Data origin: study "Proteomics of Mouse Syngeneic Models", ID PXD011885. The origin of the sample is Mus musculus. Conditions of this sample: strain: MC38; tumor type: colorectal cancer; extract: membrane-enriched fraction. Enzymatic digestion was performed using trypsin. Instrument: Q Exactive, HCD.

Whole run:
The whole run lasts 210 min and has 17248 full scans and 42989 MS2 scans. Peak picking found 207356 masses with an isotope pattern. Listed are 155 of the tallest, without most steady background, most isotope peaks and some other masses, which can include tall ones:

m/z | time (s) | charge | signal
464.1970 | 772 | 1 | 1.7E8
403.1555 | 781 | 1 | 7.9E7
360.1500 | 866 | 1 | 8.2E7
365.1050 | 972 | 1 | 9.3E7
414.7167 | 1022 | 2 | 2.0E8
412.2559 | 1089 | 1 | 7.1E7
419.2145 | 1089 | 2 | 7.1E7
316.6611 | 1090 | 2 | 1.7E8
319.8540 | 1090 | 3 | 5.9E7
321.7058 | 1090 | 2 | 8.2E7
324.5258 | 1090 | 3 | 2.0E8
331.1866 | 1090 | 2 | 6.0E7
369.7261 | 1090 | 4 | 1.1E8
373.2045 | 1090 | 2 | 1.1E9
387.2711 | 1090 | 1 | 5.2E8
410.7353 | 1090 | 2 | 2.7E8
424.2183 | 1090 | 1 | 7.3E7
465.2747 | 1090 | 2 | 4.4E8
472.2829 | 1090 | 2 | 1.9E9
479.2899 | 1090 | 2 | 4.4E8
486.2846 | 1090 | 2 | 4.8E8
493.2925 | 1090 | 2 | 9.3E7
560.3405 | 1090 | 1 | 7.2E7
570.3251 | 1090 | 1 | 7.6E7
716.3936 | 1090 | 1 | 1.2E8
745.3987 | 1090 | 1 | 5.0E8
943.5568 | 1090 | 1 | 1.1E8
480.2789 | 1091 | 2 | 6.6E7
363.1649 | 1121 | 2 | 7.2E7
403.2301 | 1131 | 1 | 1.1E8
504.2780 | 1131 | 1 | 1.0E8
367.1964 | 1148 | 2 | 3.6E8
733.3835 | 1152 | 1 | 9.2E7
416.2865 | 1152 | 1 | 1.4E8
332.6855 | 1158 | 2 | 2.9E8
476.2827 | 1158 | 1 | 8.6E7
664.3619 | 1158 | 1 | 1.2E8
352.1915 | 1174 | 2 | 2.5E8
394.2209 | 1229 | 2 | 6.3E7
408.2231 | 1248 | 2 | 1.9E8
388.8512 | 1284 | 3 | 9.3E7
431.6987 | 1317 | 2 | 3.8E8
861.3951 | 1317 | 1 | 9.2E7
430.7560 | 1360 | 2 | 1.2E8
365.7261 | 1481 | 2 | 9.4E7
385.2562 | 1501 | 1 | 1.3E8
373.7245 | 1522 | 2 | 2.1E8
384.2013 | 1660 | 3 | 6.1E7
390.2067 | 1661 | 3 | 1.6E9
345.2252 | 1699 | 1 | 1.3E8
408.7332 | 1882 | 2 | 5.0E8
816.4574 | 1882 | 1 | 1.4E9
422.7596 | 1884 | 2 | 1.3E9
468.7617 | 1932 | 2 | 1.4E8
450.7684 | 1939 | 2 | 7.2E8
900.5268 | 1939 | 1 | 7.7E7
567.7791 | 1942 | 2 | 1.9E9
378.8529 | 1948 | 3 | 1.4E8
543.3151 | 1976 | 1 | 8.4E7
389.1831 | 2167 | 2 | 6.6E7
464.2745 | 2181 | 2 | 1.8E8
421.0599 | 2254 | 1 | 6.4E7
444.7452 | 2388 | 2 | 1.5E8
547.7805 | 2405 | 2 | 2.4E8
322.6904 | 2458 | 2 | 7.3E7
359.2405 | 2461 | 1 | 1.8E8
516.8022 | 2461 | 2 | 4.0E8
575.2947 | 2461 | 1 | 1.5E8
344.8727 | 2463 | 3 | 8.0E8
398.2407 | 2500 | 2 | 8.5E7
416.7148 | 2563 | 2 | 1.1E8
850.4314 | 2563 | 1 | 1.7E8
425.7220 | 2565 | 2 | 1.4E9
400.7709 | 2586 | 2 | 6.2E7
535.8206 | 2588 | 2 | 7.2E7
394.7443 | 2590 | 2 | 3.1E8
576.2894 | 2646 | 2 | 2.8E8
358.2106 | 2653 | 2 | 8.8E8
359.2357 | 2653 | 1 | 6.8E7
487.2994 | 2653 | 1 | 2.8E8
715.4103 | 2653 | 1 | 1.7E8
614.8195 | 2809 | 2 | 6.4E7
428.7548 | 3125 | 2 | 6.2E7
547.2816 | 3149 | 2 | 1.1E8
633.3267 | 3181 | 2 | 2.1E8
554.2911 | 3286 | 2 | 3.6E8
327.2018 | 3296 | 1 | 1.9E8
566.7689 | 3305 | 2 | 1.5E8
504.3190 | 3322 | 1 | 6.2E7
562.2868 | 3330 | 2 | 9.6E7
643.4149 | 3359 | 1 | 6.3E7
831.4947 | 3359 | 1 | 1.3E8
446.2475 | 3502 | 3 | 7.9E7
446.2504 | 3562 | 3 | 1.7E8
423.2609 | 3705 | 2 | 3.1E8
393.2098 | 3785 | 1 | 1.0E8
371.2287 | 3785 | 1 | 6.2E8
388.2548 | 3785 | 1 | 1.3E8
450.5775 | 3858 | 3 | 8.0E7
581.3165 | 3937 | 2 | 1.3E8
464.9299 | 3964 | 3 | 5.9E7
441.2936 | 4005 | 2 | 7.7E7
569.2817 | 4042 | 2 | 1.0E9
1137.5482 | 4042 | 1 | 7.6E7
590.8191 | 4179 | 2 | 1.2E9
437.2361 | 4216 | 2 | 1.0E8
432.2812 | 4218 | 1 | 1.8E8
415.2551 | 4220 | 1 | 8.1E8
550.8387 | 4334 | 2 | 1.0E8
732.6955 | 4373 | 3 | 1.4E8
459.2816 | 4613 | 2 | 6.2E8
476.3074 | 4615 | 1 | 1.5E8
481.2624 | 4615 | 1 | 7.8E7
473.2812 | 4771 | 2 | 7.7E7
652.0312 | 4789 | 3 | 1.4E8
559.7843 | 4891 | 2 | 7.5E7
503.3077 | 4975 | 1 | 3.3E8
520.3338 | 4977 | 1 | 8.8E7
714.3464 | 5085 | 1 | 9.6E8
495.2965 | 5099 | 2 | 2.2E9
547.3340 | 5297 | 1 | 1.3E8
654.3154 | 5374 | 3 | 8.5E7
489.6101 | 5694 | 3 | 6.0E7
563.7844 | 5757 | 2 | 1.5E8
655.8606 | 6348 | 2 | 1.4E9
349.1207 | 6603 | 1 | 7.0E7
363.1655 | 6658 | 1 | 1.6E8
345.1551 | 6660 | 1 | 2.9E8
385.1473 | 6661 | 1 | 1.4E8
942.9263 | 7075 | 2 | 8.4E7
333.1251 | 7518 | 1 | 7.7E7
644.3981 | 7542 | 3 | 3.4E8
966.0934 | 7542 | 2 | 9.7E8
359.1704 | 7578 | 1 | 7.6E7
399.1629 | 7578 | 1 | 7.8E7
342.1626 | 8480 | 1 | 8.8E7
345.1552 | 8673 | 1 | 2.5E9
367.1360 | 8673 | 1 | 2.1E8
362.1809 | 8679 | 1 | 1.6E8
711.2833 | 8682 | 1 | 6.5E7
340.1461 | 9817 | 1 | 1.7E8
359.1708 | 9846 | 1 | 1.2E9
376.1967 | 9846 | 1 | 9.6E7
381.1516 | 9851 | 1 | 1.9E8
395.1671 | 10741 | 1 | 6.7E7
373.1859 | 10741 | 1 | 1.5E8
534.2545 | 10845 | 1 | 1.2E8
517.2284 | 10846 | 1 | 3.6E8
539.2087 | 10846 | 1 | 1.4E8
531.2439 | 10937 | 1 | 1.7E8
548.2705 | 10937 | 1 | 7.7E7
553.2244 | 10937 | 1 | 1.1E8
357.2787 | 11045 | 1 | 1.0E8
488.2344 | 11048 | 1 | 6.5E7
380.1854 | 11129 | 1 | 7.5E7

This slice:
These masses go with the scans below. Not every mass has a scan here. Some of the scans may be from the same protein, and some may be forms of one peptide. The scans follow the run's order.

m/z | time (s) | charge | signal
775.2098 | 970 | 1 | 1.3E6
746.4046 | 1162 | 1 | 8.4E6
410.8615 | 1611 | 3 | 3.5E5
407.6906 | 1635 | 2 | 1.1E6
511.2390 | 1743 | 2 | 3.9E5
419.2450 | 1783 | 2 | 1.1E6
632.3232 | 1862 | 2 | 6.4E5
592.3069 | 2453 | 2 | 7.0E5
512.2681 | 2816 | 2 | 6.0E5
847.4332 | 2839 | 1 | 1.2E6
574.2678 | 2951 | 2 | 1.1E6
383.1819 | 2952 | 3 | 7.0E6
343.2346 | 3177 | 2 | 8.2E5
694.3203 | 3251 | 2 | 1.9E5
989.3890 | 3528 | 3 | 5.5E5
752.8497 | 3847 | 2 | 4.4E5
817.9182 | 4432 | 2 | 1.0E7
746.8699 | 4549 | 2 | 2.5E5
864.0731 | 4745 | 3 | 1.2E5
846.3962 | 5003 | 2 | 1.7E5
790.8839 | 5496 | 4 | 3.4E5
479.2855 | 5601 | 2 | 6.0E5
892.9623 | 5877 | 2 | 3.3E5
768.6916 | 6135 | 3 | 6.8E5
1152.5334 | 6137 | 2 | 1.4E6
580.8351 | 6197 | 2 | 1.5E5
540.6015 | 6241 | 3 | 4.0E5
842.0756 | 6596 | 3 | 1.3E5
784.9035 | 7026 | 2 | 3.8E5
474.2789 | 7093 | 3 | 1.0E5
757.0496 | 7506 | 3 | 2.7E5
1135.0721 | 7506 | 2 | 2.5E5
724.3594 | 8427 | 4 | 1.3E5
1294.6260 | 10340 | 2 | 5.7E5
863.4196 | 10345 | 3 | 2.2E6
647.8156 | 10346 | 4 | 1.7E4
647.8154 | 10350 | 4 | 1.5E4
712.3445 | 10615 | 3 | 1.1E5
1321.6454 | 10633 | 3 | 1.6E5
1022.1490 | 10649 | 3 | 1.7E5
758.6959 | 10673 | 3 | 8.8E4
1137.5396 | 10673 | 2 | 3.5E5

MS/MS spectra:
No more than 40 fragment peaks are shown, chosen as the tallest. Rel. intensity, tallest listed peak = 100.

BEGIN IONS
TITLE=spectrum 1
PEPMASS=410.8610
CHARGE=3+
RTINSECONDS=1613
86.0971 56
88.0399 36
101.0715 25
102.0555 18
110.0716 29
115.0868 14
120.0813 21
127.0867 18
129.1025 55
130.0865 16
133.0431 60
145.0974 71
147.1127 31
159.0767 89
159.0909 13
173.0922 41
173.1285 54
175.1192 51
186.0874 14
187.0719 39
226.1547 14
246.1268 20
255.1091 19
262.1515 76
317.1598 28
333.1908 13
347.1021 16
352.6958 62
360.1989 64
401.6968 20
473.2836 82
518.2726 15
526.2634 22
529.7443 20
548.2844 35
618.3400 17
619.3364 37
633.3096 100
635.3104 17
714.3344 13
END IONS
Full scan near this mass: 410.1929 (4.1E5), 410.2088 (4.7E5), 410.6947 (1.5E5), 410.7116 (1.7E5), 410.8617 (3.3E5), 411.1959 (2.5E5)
Call: TAATDHSLGDSR
Confidence: 0.90
From: Trans-Golgi network integral membrane protein 1 (Tgoln1, Q62313) (or a close relative)
Annotated peaks: 86.0971: L/I immonium; 88.0399: D immonium; 110.0716: H immonium; 145.0974: a2; 173.0922: b2; 175.1192: y1; 262.1515: y2; 529.7443: y10(2+)

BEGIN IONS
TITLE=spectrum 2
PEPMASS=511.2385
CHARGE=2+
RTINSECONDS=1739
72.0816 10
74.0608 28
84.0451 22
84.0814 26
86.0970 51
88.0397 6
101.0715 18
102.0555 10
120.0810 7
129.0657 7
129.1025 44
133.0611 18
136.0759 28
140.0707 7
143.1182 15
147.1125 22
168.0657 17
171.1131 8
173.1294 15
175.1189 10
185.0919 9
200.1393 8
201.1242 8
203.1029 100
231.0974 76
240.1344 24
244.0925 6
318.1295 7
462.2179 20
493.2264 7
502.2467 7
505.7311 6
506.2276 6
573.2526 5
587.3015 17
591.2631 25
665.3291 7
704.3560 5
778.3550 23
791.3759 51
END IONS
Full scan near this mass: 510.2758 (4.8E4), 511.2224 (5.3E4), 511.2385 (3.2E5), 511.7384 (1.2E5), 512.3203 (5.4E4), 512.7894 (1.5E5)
Call: TESIEKEGE
Confidence: 0.98
From: High mobility group nucleosome-binding domain-containing protein 3 (Hmgn3, Q9DCB1)
Annotated peaks: 74.0608: a1; 84.0451: E-H2O immonium; 84.0814: K-NH3 immonium; 86.0970: L/I immonium; 102.0555: E immonium; 173.1294: internal SI-CO; 201.1242: internal SI; 203.1029: a2; 231.0974: b2; 318.1295: b3; 462.2179: y4; 573.2526: y5-H2O; 591.2631: y5; 704.3560: y6; 791.3759: y7

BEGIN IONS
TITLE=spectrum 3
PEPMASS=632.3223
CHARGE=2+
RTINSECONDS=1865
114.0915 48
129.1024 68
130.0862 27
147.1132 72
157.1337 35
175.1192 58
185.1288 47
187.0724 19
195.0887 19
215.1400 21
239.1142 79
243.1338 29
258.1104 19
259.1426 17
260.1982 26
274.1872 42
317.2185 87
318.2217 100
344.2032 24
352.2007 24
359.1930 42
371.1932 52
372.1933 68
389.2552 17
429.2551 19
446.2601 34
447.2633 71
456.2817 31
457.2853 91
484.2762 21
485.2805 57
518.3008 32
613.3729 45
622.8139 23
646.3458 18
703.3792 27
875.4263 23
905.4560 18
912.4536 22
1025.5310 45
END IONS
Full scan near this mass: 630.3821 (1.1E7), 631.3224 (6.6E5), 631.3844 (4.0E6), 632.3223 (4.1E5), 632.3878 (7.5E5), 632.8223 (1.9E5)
Call: THLSLSHEPDK
Confidence: 0.90
From: Monofunctional C1-tetrahydrofolate synthase, mitochondrial (Mthfd1l, Q3V3R1)
Annotated peaks: 129.1024: y1-H2O; 130.0862: y1-NH3; 147.1132: y1; 239.1142: b2; 352.2007: b3; 359.1930: y3; 905.4560: b8; 912.4536: y8; 1025.5310: y9

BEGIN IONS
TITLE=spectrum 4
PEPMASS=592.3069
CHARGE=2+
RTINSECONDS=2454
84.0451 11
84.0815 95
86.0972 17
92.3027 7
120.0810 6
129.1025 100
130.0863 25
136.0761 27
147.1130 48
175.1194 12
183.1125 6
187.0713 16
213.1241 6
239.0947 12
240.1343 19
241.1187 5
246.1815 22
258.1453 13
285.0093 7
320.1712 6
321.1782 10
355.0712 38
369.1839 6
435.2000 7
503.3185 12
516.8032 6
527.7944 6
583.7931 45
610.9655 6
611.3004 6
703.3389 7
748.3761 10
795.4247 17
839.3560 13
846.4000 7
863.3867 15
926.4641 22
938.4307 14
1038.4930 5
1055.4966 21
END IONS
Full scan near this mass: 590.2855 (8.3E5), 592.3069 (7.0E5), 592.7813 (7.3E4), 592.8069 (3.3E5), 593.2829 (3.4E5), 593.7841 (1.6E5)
Call: KEMYESAVVK
Confidence: 0.99
From: Bromodomain adjacent to zinc finger domain protein 1A (Baz1a, O88379)
Annotated peaks: 84.0451: E-H2O immonium; 84.0815: K-NH3 immonium; 129.1025: y1-H2O; 130.0863: y1-NH3; 136.0761: Y immonium; 147.1130: y1; 240.1343: b2-H2O; 241.1187: b2-NH3; 246.1815: y2; 258.1453: b2; 503.3185: y5; 583.7931: prec-NH3(2+); 795.4247: y7; 839.3560: b7; 926.4641: y8; 938.4307: b8

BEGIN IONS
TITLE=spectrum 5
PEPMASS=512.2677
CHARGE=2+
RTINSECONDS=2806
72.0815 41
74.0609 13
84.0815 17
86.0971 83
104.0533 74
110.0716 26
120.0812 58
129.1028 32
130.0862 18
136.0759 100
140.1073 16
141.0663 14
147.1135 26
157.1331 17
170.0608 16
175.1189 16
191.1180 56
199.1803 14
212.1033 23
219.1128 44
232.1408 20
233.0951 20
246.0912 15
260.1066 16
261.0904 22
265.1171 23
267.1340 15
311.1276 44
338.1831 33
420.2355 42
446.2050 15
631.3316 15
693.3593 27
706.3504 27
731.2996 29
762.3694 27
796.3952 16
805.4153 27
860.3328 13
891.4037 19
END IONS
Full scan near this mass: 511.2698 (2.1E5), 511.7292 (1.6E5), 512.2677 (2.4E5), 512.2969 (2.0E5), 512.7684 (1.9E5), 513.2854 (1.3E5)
Call: AFVSTSFHK
Confidence: 0.90
From: Protein ELYS (Ahctf1, Q8CJF7)
Annotated peaks: 72.0815: V immonium; 74.0609: T immonium; 84.0815: K-NH3 immonium; 110.0716: H immonium; 120.0812: F immonium; 129.1028: y1-H2O; 130.0862: y1-NH3; 147.1135: y1; 191.1180: a2; 219.1128: b2; 706.3504: y6; 805.4153: y7

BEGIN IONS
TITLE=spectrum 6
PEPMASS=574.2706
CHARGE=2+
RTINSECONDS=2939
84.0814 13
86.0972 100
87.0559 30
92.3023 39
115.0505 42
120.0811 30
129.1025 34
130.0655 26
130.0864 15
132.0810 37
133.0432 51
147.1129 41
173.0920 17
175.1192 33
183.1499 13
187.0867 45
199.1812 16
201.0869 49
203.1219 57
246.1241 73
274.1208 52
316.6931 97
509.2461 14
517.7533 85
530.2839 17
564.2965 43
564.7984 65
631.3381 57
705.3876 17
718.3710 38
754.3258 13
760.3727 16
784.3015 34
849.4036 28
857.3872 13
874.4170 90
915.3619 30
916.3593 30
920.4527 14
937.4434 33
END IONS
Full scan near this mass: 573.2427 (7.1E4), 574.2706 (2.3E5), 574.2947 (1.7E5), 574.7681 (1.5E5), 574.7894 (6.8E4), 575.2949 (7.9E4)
Call: SWNETFHAR
Confidence: 0.99
From: ATP synthase peripheral stalk subunit d, mitochondrial (Atp5pd, Q9DCX2)
Annotated peaks: 87.0559: N immonium; 120.0811: F immonium; 175.1192: y1; 246.1241: a2; 274.1208: b2; 530.2839: y4; 631.3381: y5; 760.3727: y6; 857.3872: y7-NH3; 874.4170: y7

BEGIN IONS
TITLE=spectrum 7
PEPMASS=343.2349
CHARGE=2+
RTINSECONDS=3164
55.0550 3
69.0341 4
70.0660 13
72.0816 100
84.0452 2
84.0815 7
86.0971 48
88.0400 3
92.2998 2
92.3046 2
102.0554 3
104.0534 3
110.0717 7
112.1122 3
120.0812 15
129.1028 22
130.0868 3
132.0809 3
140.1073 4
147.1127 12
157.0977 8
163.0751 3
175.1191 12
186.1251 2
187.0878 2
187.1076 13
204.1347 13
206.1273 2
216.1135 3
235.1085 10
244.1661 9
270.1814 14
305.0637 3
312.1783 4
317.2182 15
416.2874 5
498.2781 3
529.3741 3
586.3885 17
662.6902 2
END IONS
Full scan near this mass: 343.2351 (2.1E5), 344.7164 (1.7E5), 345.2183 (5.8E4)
Call: VGLVIGK
Confidence: 0.99
From: Far upstream element (FUSE) binding protein 3 (Fubp3, Q3TIX6)
Annotated peaks: 72.0816: V immonium; 84.0815: K-NH3 immonium; 86.0971: L/I immonium; 129.1028: a2; 130.0868: y1-NH3; 147.1127: y1; 157.0977: b2; 186.1251: y2-H2O; 187.1076: y2-NH3; 204.1347: y2; 270.1814: b3; 317.2182: y3; 416.2874: y4; 529.3741: y5; 586.3885: y6

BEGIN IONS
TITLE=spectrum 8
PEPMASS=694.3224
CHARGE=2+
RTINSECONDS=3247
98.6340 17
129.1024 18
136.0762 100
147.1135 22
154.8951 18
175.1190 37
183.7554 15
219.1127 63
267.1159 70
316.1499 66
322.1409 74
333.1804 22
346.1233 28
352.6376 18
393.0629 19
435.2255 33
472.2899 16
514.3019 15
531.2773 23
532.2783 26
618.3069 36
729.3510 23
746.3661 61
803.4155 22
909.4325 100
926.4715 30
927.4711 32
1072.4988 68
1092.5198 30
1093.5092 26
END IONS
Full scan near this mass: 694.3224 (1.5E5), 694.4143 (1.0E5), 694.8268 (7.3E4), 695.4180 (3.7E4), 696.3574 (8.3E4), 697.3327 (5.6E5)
Call: SDIYYQSPTGEK
Confidence: 0.99
From: Methyl-CpG-binding domain protein 1 (Mbd1, Q9Z2E2)
Annotated peaks: 129.1024: y1-H2O; 136.0762: Y immonium; 147.1135: y1; 316.1499: b3; 333.1804: y3; 531.2773: y5; 618.3069: y6; 729.3510: y7-NH3; 746.3661: y7; 909.4325: y8; 1072.4988: y9

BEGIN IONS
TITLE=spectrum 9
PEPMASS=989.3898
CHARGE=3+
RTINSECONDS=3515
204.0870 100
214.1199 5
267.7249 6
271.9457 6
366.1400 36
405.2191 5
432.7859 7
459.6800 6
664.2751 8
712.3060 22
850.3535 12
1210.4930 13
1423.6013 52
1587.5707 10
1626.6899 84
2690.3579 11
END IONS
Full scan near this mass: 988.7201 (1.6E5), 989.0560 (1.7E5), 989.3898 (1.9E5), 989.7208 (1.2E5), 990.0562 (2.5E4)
Call: N(+1540.53)VSC(+57.02)LWC(+57.02)NENK via the M+2 peak
Confidence: 0.90
From: Pituitary tumor-transforming gene 1 protein-interacting protein (Pttg1ip, Q8R143)
Annotated peaks: 204.0870: ox HexNAc; 214.1199: b2; 366.1400: ox HexHexNAc; 664.2751: y5; 712.3060: Y0(2+); 850.3535: y6; 1210.4930: y9; 1423.6013: Y0; 1626.6899: Y1

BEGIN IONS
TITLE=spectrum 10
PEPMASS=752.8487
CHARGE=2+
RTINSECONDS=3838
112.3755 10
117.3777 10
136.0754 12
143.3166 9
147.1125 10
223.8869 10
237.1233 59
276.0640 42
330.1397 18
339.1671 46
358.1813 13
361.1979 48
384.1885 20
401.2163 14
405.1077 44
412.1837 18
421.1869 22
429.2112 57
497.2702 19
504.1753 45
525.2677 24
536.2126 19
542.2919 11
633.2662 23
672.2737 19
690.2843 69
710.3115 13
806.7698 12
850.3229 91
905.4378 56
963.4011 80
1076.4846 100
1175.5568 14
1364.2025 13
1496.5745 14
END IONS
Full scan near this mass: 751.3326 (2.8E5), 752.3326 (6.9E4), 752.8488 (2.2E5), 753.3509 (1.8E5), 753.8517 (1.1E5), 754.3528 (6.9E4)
Call: no peptide assigned

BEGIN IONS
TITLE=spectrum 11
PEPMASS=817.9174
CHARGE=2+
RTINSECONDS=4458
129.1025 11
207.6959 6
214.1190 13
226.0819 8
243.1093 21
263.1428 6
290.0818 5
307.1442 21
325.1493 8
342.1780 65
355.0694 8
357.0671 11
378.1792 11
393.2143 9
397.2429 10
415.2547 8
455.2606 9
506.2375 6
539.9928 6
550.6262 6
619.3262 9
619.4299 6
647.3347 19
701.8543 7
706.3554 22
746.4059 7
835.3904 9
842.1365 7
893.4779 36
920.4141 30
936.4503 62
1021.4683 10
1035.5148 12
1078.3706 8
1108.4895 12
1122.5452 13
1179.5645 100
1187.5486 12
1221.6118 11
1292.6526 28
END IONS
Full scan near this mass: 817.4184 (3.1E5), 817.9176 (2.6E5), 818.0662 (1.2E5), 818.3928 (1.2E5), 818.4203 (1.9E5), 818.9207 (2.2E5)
Call: unidentified

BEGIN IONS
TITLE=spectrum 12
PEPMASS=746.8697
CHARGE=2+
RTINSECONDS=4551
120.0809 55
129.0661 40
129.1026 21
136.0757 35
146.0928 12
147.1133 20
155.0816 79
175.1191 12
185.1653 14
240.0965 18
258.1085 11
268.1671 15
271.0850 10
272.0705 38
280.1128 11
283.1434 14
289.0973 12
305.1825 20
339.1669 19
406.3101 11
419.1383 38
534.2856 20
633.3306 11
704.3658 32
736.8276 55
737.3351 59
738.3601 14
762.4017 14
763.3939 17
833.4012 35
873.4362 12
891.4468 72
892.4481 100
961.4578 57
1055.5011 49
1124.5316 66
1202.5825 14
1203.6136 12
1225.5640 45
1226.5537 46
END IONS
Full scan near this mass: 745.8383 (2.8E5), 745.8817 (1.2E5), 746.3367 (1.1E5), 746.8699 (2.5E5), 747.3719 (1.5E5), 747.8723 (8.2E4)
Call: PGLTYQEALESER
Confidence: 0.99
From: Bromodomain adjacent to zinc finger domain protein 1A (Baz1a, O88379)
Annotated peaks: 136.0757: Y immonium; 155.0816: b2; 175.1191: y1; 268.1671: b3; 633.3306: y5; 704.3658: y6; 738.3601: prec-NH3(2+); 833.4012: y7; 961.4578: y8; 1124.5316: y9; 1225.5640: y10

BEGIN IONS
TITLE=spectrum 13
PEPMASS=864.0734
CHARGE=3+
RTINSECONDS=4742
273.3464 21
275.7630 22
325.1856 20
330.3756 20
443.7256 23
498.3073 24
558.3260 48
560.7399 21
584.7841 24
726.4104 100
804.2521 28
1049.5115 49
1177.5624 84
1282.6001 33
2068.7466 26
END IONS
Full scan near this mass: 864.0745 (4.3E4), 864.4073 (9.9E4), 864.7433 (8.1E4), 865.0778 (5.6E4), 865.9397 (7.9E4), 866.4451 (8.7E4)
Call: RLLDGDEGPNTGGMGAYC(+57.02)PAPQVSK
Confidence: 0.90
From: Trifunctional purine biosynthetic protein adenosine-3 (Gart, Q64737)
Annotated peaks: 325.1856: internal PQV; 443.7256: y8(2+); 498.3073: b4; 558.3260: y5; 584.7841: b11(2+); 726.4104: y7; 1049.5115: y9; 1177.5624: y11; 1282.6001: b13

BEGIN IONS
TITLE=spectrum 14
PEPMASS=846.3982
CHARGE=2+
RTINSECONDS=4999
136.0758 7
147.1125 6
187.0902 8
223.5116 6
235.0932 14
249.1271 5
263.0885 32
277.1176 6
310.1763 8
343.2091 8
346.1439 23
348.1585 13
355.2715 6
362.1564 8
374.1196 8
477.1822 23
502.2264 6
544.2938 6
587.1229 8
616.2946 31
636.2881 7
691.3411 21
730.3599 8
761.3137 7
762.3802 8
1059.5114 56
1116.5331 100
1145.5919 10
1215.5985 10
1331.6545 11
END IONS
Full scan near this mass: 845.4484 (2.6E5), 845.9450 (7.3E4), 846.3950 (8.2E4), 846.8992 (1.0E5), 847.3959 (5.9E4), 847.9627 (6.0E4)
Call: MMVDVGPEAASNDLSR
Confidence: 0.90
From: Schlafen family member 9 (Slfn9, B1ARD6)
Annotated peaks: 235.0932: a2; 263.0885: b2; 346.1439: internal MVD; 362.1564: b3; 477.1822: b4; 691.3411: y6; 762.3802: y7; 1059.5114: y10; 1116.5331: y11; 1215.5985: y12

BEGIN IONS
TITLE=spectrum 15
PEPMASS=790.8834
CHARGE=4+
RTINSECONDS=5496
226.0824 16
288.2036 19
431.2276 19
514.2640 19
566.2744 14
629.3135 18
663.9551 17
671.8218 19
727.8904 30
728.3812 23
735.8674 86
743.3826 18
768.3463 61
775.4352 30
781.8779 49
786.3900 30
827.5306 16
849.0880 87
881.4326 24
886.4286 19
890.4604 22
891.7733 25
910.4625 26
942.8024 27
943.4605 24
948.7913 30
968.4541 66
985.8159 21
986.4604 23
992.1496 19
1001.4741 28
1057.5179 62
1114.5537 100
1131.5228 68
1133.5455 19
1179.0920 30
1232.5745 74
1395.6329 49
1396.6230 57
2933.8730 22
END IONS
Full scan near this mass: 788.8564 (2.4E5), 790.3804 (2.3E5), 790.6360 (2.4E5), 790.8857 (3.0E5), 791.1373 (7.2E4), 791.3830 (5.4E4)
Call: SVEN(+0.98)GQSTEILDDLKGSEAASHDGTVTELR via the M+1 peak
Confidence: 0.65
Other candidates: SVENGQSTEILDDLKGSEAASHDGTVTELR via the M+2 peak, 0.20
The extra dalton could be deamidation or an isotope peak.
From: Protein ELYS (Ahctf1, Q8CJF7)
Annotated peaks (first sequence): 288.2036: y2; 514.2640: y9(2+); 629.3135: y18(3+); 775.4352: y7; 890.4604: y8; 943.4605: y18(2+); 948.7913: y27(3+); 1057.5179: y20(2+); 1114.5537: y10

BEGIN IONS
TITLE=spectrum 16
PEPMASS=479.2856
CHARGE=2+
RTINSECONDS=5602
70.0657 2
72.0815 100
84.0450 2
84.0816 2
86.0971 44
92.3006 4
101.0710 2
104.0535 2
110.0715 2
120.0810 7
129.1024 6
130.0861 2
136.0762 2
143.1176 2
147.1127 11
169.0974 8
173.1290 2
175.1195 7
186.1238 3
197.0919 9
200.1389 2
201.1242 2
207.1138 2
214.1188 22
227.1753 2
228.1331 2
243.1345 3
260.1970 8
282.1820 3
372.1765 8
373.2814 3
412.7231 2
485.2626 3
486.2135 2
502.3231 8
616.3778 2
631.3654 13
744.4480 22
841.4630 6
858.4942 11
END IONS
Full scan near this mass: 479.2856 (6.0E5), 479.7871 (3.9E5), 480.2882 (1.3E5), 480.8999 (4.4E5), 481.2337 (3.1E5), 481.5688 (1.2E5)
Call: VNIEELLK
Confidence: 0.99
From: Protein ELYS (Ahctf1, Q8CJF7)
Annotated peaks: 72.0815: V immonium; 84.0450: E-H2O immonium; 84.0816: K-NH3 immonium; 86.0971: L/I immonium; 129.1024: y1-H2O; 130.0861: y1-NH3; 147.1127: y1; 186.1238: a2; 197.0919: b2-NH3; 200.1389: internal NI-CO; 214.1188: b2; 227.1753: internal LL; 228.1331: internal NI; 243.1345: internal IE; 260.1970: y2; 372.1765: internal IEE; 373.2814: y3; 485.2626: internal IEEL; 502.3231: y4; 631.3654: y5; 744.4480: y6; 841.4630: y7-NH3; 858.4942: y7

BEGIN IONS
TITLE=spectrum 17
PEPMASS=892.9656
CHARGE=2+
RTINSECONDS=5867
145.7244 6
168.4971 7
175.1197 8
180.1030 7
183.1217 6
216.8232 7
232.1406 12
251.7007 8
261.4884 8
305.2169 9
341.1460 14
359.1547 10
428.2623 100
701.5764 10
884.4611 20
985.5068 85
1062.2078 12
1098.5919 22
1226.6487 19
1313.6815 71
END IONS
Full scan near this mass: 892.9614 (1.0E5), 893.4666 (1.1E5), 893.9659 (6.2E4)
Call: ADATLSQITNNIDPVGR
Confidence: 0.99
From: Guanine nucleotide-binding protein G(I)/G(S)/G(T) subunit beta-1 (Gnb1, P62874)
Annotated peaks: 175.1197: y1; 232.1406: y2; 341.1460: b4-H2O; 359.1547: b4; 428.2623: y4; 884.4611: y8; 985.5068: y9; 1098.5919: y10; 1226.6487: y11; 1313.6815: y12

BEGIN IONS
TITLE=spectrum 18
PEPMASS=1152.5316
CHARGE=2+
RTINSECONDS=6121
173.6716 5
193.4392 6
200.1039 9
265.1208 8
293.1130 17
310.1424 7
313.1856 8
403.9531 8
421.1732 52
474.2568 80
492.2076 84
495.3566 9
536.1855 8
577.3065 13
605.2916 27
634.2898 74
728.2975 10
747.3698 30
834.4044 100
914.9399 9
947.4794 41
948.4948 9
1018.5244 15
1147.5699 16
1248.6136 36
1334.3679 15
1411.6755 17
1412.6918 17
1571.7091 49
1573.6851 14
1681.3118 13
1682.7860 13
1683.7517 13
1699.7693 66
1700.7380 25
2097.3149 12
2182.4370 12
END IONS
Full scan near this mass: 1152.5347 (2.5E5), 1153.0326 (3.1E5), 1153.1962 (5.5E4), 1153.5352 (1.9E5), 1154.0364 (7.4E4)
Call: YEQAIQC(+57.02)YTEAISLC(+57.02)PTEK
Confidence: 0.99
From: Mitochondrial import receptor subunit TOM70 (Tomm70, Q9CZW5)
Annotated peaks: 200.1039: internal QA; 265.1208: a2; 293.1130: b2; 313.1856: internal QAI; 421.1732: b3; 474.2568: y4; 492.2076: b4; 605.2916: b5; 634.2898: y5; 747.3698: y6; 834.4044: y7; 947.4794: y8; 1018.5244: y9; 1147.5699: y10; 1248.6136: y11; 1411.6755: y12; 1571.7091: y13; 1699.7693: y14

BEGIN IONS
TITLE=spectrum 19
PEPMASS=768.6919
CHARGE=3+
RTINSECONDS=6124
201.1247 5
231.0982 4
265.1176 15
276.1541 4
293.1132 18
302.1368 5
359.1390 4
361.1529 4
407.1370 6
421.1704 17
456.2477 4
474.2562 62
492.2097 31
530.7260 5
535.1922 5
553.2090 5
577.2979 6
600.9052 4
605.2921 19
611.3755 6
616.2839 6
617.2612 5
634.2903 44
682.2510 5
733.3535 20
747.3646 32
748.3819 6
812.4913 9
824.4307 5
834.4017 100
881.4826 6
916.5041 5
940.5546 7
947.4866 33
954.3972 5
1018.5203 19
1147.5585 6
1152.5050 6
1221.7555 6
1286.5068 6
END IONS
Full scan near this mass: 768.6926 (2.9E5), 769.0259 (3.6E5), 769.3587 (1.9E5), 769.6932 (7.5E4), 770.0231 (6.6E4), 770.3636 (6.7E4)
Same neutral mass as scan 18, in a different charge state and at about the same time. The peaks in common include scan 18's b5, y4, y5, y6, y7, y8, y9 and y10.
Call: YEQAIQC(+57.02)YTEAISLC(+57.02)PTEK
Confidence: 0.99
From: Mitochondrial import receptor subunit TOM70 (Tomm70, Q9CZW5)
Annotated peaks: 201.1247: internal IS; 231.0982: internal TE; 265.1176: a2; 276.1541: y2; 293.1132: b2; 302.1368: internal TEA; 359.1390: internal C(+57.02)PT; 361.1529: internal SLC(+57.02); 421.1704: b3; 456.2477: y4-H2O; 474.2562: y4; 492.2097: b4; 553.2090: internal QC(+57.02)YT; 577.2979: a5; 605.2921: b5; 616.2839: y5-H2O; 617.2612: y5-NH3; 634.2903: y5; 733.3535: b6; 747.3646: y6; 834.4017: y7; 947.4866: y8; 1018.5203: y9; 1147.5585: y10

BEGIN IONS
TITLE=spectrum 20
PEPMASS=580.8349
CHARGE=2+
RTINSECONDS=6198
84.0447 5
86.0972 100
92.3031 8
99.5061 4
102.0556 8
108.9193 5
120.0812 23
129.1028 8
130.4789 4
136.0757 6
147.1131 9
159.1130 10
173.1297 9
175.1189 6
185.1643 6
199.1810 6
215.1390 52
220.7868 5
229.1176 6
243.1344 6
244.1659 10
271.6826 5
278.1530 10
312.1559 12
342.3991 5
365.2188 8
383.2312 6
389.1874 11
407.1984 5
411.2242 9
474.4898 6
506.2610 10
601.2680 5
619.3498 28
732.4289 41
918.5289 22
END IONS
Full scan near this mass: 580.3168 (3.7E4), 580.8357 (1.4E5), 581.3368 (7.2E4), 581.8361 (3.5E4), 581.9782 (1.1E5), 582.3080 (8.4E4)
Call: ELSVLLVEMK
Confidence: 0.99
From: Golgb1 protein (Golgb1, B2RWW2)
Annotated peaks: 84.0447: E-H2O immonium; 86.0972: L/I immonium; 102.0556: a1; 129.1028: y1-H2O; 147.1131: y1; 215.1390: a2; 229.1176: internal VE; 243.1344: b2; 278.1530: y2; 312.1559: b3-H2O; 389.1874: y3-H2O; 407.1984: y3; 411.2242: b4-H2O; 506.2610: y4; 619.3498: y5; 732.4289: y6; 918.5289: y8

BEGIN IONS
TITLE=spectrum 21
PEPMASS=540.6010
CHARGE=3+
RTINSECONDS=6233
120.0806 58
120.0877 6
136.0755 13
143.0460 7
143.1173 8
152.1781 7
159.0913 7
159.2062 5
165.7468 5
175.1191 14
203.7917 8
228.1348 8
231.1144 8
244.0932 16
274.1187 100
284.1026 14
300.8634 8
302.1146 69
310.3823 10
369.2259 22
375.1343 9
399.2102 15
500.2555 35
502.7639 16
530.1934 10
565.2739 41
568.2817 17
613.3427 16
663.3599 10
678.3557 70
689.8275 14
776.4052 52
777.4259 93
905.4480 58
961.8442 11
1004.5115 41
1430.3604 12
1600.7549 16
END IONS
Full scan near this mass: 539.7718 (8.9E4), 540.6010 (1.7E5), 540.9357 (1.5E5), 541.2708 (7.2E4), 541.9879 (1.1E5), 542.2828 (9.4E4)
Call: AGLNEMVEYITHSR
Confidence: 0.99
From: Serine/threonine-protein phosphatase 2A 56 kDa regulatory subunit (Ppp2r5d, Q7TNL5)
Annotated peaks: 136.0755: Y immonium; 175.1191: y1; 375.1343: internal NEM; 399.2102: y3; 500.2555: y4; 502.7639: y8(2+); 568.2817: y9(2+); 613.3427: y5; 689.8275: y11(2+); 776.4052: y6; 905.4480: y7; 1004.5115: y8

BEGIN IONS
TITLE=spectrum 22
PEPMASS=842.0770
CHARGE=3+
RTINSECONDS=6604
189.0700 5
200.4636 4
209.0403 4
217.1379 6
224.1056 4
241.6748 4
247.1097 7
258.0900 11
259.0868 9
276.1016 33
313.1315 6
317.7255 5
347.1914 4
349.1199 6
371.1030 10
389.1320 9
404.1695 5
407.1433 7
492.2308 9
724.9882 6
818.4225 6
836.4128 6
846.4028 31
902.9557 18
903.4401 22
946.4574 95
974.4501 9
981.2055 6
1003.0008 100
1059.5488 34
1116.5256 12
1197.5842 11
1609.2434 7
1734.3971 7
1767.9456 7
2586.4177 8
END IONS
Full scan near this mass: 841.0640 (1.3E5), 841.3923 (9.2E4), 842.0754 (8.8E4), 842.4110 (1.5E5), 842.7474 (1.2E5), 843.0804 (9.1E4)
Call: MGSMIISLTETVC(+57.02)ATNLC(+57.02)NRPR
Confidence: 0.90
From: Urokinase plasminogen activator surface receptor (Plaur, P35456)
Annotated peaks: 189.0700: b2; 258.0900: b3-H2O; 276.1016: b3; 389.1320: b4-H2O; 407.1433: b4; 836.4128: prec-NH3(3+); 846.4028: y14(2+); 902.9557: y15(2+); 946.4574: y16(2+); 1003.0008: y17(2+); 1059.5488: y18(2+)

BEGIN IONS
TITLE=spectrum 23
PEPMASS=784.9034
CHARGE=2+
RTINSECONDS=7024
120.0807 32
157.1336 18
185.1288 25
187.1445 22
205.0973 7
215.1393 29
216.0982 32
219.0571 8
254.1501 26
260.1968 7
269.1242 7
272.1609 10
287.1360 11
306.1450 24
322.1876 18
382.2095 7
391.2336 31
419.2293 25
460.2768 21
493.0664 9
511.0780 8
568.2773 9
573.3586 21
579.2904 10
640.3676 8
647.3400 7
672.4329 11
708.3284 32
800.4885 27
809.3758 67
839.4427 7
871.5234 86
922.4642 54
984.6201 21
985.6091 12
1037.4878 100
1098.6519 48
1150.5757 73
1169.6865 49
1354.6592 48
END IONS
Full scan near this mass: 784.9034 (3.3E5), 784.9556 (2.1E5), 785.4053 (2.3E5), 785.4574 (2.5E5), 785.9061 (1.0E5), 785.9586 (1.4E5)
Call: LTMGTGTFLDINTGK
Confidence: 0.75
From: Glycerol kinase 5 (Gk5, Q8BX05), if the peptide is right
Annotated peaks: 120.0807: F immonium; 187.1445: a2; 215.1393: b2; 216.0982: internal NT; 306.1450: internal GTF; 419.2293: y4; 647.3400: y6; 809.3758: b8; 922.4642: b9; 1037.4878: b10; 1150.5757: b11; 1354.6592: y13
Looks chimeric with: LASQANIAQVLAELK, 2+, precursor 784.96. Ions: 185.1288: b2; 260.1968: y2; 272.1609: b3; 460.2768: y4; 573.3586: y5; 800.4885: y7; 871.5234: y8; 1098.6519: y10; 1169.6865: y11

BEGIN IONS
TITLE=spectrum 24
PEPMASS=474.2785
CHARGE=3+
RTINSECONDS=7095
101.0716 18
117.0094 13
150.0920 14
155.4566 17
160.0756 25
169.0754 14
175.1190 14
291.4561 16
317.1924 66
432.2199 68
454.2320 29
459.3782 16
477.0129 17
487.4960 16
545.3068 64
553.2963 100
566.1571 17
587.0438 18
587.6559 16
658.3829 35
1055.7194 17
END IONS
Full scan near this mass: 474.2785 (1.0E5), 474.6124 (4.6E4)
Call: DPQLVPILIDAAR
Confidence: 0.99
From: Sterol-4-alpha-carboxylate 3-dehydrogenase, decarboxylating (Nsdhl, Q9R1J0)
Annotated peaks: 101.0716: Q immonium; 175.1190: y1; 317.1924: y3; 432.2199: y4; 454.2320: b4; 545.3068: y5; 553.2963: b5; 658.3829: y6

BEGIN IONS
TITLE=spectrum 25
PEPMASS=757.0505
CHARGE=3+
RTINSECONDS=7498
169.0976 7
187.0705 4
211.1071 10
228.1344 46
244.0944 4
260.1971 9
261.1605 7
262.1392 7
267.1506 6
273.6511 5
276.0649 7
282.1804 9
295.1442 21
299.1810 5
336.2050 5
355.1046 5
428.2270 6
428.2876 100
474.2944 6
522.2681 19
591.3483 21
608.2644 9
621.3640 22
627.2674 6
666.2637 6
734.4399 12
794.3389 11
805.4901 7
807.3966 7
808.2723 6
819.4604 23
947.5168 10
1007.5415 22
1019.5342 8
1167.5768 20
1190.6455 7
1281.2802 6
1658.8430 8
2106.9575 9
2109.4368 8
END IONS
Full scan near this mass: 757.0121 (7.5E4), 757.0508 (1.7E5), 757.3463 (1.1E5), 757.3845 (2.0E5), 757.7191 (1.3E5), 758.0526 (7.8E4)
Call: VQFFIGDLC(+57.02)NQQDLYPALK
Confidence: 0.90
From: Sterol-4-alpha-carboxylate 3-dehydrogenase, decarboxylating (Nsdhl, Q9R1J0)
Annotated peaks: 169.0976: internal PA; 211.1071: b2-NH3; 228.1344: b2; 244.0944: internal QD; 260.1971: y2; 261.1605: internal FI; 267.1506: internal FF-CO; 282.1804: internal PAL; 295.1442: internal FF; 428.2876: y4; 522.2681: b4; 591.3483: y5; 807.3966: b7; 819.4604: y7; 947.5168: y8
Looks chimeric with: EASAEDLEDAAC(+57.02)DSALFVIDK, 3+, precursor 757.01. Ions: 262.1392: y2; 474.2944: y4; 621.3640: y5; 734.4399: y6; 1007.5415: y9; 1167.5768: y10

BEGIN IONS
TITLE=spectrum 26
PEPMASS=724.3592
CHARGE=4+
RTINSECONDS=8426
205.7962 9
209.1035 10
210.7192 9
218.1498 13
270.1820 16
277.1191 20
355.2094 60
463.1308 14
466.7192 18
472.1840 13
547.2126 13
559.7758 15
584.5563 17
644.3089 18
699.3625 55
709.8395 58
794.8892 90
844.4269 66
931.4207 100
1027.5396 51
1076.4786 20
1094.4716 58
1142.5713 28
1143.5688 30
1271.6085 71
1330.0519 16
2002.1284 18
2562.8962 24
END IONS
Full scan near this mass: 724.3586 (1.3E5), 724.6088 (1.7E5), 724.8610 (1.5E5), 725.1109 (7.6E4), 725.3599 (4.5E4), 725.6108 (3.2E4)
Call: MALQEASEAYLVGLFEDTNLC(+57.02)AIHAK
Confidence: 0.90
From: Histone H3.2 (H3c2, P84228)
Annotated peaks: 209.1035: internal HA; 218.1498: y2; 270.1820: internal LVG; 277.1191: internal FE; 355.2094: y3; 644.3089: b6; 699.3625: y6; 709.8395: y12(2+); 794.8892: y14(2+); 844.4269: y15(2+); 931.4207: b9; 1027.5396: y9; 1076.4786: b10-H2O; 1094.4716: b10; 1142.5713: y10; 1143.5688: y10 M+1; 1271.6085: y11

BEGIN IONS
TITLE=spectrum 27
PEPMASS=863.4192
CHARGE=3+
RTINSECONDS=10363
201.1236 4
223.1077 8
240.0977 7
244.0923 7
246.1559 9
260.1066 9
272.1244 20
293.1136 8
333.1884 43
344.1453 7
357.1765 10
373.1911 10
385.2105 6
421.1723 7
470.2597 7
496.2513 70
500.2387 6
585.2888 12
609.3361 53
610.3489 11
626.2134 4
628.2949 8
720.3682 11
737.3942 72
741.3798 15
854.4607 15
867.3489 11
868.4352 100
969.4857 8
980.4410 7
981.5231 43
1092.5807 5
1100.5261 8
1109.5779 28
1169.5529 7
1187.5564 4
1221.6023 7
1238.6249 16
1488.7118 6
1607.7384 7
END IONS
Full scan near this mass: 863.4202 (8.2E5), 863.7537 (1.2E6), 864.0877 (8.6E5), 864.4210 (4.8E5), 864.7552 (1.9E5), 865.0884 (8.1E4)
Call: GVDLDQLLDMSYEQLMQLYSAR
Confidence: 0.99
From: Small ribosomal subunit protein uS19 (Rps15, P62843)
Annotated peaks: 244.0923: internal DQ; 246.1559: y2; 260.1066: internal MQ; 272.1244: b3; 293.1136: internal YE; 333.1884: y3; 344.1453: internal DLD; 357.1765: internal LDQ; 373.1911: internal QLM; 385.2105: b4; 421.1723: internal YEQ; 470.2597: internal LDQL; 496.2513: y4; 500.2387: b5; 609.3361: y5; 628.2949: b6; 720.3682: y6-NH3; 737.3942: y6; 741.3798: b7; 854.4607: b8; 868.4352: y7; 969.4857: b9; 981.5231: y8; 1100.5261: b10; 1109.5779: y9; 1169.5529: b11-H2O; 1187.5564: b11; 1221.6023: y10-NH3; 1238.6249: y10; 1488.7118: y12; 1607.7384: b14

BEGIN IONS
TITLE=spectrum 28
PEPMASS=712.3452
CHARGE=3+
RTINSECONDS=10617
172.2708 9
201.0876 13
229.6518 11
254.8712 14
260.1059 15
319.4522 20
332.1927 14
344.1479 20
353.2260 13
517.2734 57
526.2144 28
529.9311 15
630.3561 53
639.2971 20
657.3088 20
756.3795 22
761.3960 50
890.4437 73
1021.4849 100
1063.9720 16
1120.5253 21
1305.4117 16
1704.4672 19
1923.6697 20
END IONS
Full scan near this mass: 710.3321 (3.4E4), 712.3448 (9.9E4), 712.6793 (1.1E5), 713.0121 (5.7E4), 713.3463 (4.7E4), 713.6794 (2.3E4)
Call: EALDDIVMQVMEMINANAK
Confidence: 0.99
From: Chondroitin sulfate synthase 1 (Chsy1, Q6ZQ11)
Annotated peaks: 201.0876: b2; 260.1059: internal MQ; 332.1927: y3; 344.1479: internal LDD; 517.2734: y5; 526.2144: b5-H2O; 630.3561: y6; 639.2971: b6-H2O; 657.3088: b6; 756.3795: b7; 761.3960: y7; 890.4437: y8; 1021.4849: y9

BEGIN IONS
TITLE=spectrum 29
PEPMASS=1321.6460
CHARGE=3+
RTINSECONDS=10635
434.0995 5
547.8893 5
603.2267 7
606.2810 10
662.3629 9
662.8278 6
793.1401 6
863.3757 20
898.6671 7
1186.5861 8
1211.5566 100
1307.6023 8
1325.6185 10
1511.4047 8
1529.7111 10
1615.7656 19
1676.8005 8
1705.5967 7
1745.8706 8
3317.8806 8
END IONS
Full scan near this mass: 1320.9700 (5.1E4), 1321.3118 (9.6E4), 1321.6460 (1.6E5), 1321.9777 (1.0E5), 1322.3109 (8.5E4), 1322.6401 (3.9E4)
Call: DEDKDLFPLLEC(+57.02)LSSVATALQSGFLPYC(+57.02)EPVYQR via the M+2 peak
Confidence: 0.60
From: Transportin-1 (Tnpo1, Q8BFY9) (or a close relative), if the peptide is right
Annotated peaks: 603.2267: b5; 606.2810: y9(2+); 662.3629: y5; 662.8278: y10(2+); 863.3757: b7; 1186.5861: b10; 1211.5566: y9; 1307.6023: y10-NH3; 1615.7656: y13

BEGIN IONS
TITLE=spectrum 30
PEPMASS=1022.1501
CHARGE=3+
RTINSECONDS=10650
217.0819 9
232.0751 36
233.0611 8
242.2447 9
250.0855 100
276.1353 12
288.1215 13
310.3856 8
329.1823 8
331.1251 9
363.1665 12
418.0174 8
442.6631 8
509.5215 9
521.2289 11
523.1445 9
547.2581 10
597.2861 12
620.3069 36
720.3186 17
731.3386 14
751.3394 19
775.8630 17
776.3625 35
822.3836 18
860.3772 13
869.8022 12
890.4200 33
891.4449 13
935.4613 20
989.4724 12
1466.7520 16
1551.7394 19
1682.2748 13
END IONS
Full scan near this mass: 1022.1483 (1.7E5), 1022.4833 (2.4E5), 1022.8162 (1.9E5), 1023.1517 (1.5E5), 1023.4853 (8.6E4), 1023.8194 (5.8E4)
Call: FQSSAVMALQEASEAYLVGLFEDTNLC(+57.02)A
Confidence: 0.90
From: Histone H3.2 (H3c2, P84228)
Annotated peaks: 232.0751: y2-H2O; 250.0855: y2; 276.1353: b2; 288.1215: internal EAS; 329.1823: internal TNL; 331.1251: internal DTN; 363.1665: b3; 521.2289: b5; 620.3069: b6; 751.3394: b7; 822.3836: b8; 935.4613: b9

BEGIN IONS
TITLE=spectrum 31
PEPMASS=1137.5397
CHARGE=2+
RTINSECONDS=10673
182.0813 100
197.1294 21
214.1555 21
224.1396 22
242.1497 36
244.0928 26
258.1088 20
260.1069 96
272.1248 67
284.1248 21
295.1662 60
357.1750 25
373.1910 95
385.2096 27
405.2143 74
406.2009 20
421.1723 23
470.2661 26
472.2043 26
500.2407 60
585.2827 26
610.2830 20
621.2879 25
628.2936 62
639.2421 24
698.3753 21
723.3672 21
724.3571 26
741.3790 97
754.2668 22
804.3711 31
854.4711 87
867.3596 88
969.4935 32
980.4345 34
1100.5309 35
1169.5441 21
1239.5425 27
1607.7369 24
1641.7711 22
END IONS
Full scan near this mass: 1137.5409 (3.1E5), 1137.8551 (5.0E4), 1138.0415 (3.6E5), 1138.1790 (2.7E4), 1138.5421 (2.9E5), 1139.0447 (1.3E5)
Compared with scan 27, the neutral mass is about 314.17 Da lighter. Recurring here: scan 27's b4, b5, b6, b7, b8, b9, b10 and b14. Moved by the same mass: scan 27's y4 to 182.0813 (y1 here), y5 to 295.1662 (y2 here).
Call: GVDLDQLLDMSYEQLMQLY
Confidence: 0.99
From: Small ribosomal subunit protein uS19 (Rps15, P62843)
Annotated peaks: 182.0813: y1; 214.1555: internal QL-CO; 242.1497: internal QL; 244.0928: internal DQ; 258.1088: internal EQ; 260.1069: internal MQ; 272.1248: b3; 295.1662: y2; 357.1750: internal LDQ; 373.1910: internal QLM; 385.2096: b4; 405.2143: y3-H2O; 406.2009: y3-NH3; 421.1723: internal YEQ; 470.2661: internal LDQL; 472.2043: internal DLDQ; 500.2407: b5; 610.2830: b6-H2O; 628.2936: b6; 723.3672: b7-H2O; 724.3571: b7-NH3; 741.3790: b7; 854.4711: b8; 969.4935: b9; 1100.5309: b10; 1169.5441: b11-H2O; 1607.7369: b14

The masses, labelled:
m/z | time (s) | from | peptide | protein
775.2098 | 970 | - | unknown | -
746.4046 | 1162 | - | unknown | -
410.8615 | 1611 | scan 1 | TAATDHSLGDSR | Tgoln1 (or a close relative)
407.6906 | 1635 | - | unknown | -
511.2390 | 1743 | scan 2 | TESIEKEGE | Hmgn3
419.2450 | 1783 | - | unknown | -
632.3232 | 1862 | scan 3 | THLSLSHEPDK | Mthfd1l
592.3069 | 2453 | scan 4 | KEMYESAVVK | Baz1a
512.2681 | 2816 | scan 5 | AFVSTSFHK | Ahctf1
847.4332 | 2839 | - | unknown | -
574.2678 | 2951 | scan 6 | SWNETFHAR | Atp5pd
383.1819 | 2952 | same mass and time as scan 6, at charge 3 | SWNETFHAR | Atp5pd
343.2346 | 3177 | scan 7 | VGLVIGK | Fubp3
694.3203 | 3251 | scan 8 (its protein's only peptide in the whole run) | SDIYYQSPTGEK | Mbd1 (rests on one peptide)
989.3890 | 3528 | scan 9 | N(+1540.53)VSC(+57.02)LWC(+57.02)NENK via the M+2 peak | Pttg1ip
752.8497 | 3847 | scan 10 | unknown | -
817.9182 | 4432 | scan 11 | unknown | -
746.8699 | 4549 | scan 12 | PGLTYQEALESER | Baz1a
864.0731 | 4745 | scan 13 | RLLDGDEGPNTGGMGAYC(+57.02)PAPQVSK | Gart
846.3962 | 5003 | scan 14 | MMVDVGPEAASNDLSR | Slfn9
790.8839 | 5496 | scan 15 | SVEN(+0.98)GQSTEILDDLKGSEAASHDGTVTELR via the M+1 peak (uncertain) | Ahctf1
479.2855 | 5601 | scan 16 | VNIEELLK | Ahctf1
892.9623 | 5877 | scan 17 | ADATLSQITNNIDPVGR | Gnb1
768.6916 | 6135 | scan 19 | YEQAIQC(+57.02)YTEAISLC(+57.02)PTEK | Tomm70
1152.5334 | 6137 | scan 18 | YEQAIQC(+57.02)YTEAISLC(+57.02)PTEK | Tomm70
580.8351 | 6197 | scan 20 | ELSVLLVEMK | Golgb1
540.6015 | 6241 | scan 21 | AGLNEMVEYITHSR | Ppp2r5d
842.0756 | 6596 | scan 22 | MGSMIISLTETVC(+57.02)ATNLC(+57.02)NRPR | Plaur
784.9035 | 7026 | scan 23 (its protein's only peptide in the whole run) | LTMGTGTFLDINTGK (uncertain) | Gk5, if the peptide is right (rests on one peptide)
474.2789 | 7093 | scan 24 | DPQLVPILIDAAR | Nsdhl
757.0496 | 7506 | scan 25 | VQFFIGDLC(+57.02)NQQDLYPALK | Nsdhl
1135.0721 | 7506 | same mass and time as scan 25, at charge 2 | VQFFIGDLC(+57.02)NQQDLYPALK | Nsdhl
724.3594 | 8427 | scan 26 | MALQEASEAYLVGLFEDTNLC(+57.02)AIHAK | H3c2
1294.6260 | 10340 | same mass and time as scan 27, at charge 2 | GVDLDQLLDMSYEQLMQLYSAR | Rps15
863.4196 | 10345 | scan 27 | GVDLDQLLDMSYEQLMQLYSAR | Rps15
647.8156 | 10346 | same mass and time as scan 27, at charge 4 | GVDLDQLLDMSYEQLMQLYSAR | Rps15
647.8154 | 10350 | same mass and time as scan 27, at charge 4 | GVDLDQLLDMSYEQLMQLYSAR | Rps15
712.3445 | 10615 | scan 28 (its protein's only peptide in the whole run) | EALDDIVMQVMEMINANAK | Chsy1 (rests on one peptide)
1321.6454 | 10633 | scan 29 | DEDKDLFPLLEC(+57.02)LSSVATALQSGFLPYC(+57.02)EPVYQR via the M+2 peak (uncertain) | Tnpo1 (or a close relative), if the peptide is right
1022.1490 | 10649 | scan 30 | FQSSAVMALQEASEAYLVGLFEDTNLC(+57.02)A | H3c2
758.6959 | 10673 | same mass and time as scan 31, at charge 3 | GVDLDQLLDMSYEQLMQLY | Rps15
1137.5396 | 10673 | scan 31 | GVDLDQLLDMSYEQLMQLY | Rps15

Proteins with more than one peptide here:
- Scans 4 and 12: 2 peptides of Bromodomain adjacent to zinc finger domain protein 1A (Baz1a, O88379). These scans cover residues 60-72 and 199-208 of its 1555 residues.
- Scans 5, 15 and 16: 3 peptides of Protein ELYS (Ahctf1, Q8CJF7). These scans cover residues 903-910, 1257-1265 and 1864-1893 of its 2243 residues.
- Scans 24 and 25: 2 peptides of Sterol-4-alpha-carboxylate 3-dehydrogenase, decarboxylating (Nsdhl, Q9R1J0). These scans cover residues 67-85 and 197-209 of its 362 residues.
- Scans 26 and 30: 2 peptides of Histone H3.2 (H3c2, P84228). These scans cover residues 85-116 of its 136 residues.
- Scans 27 and 31: 2 peptides of Small ribosomal subunit protein uS19 (Rps15, P62843). These scans cover residues 19-40 of its 145 residues.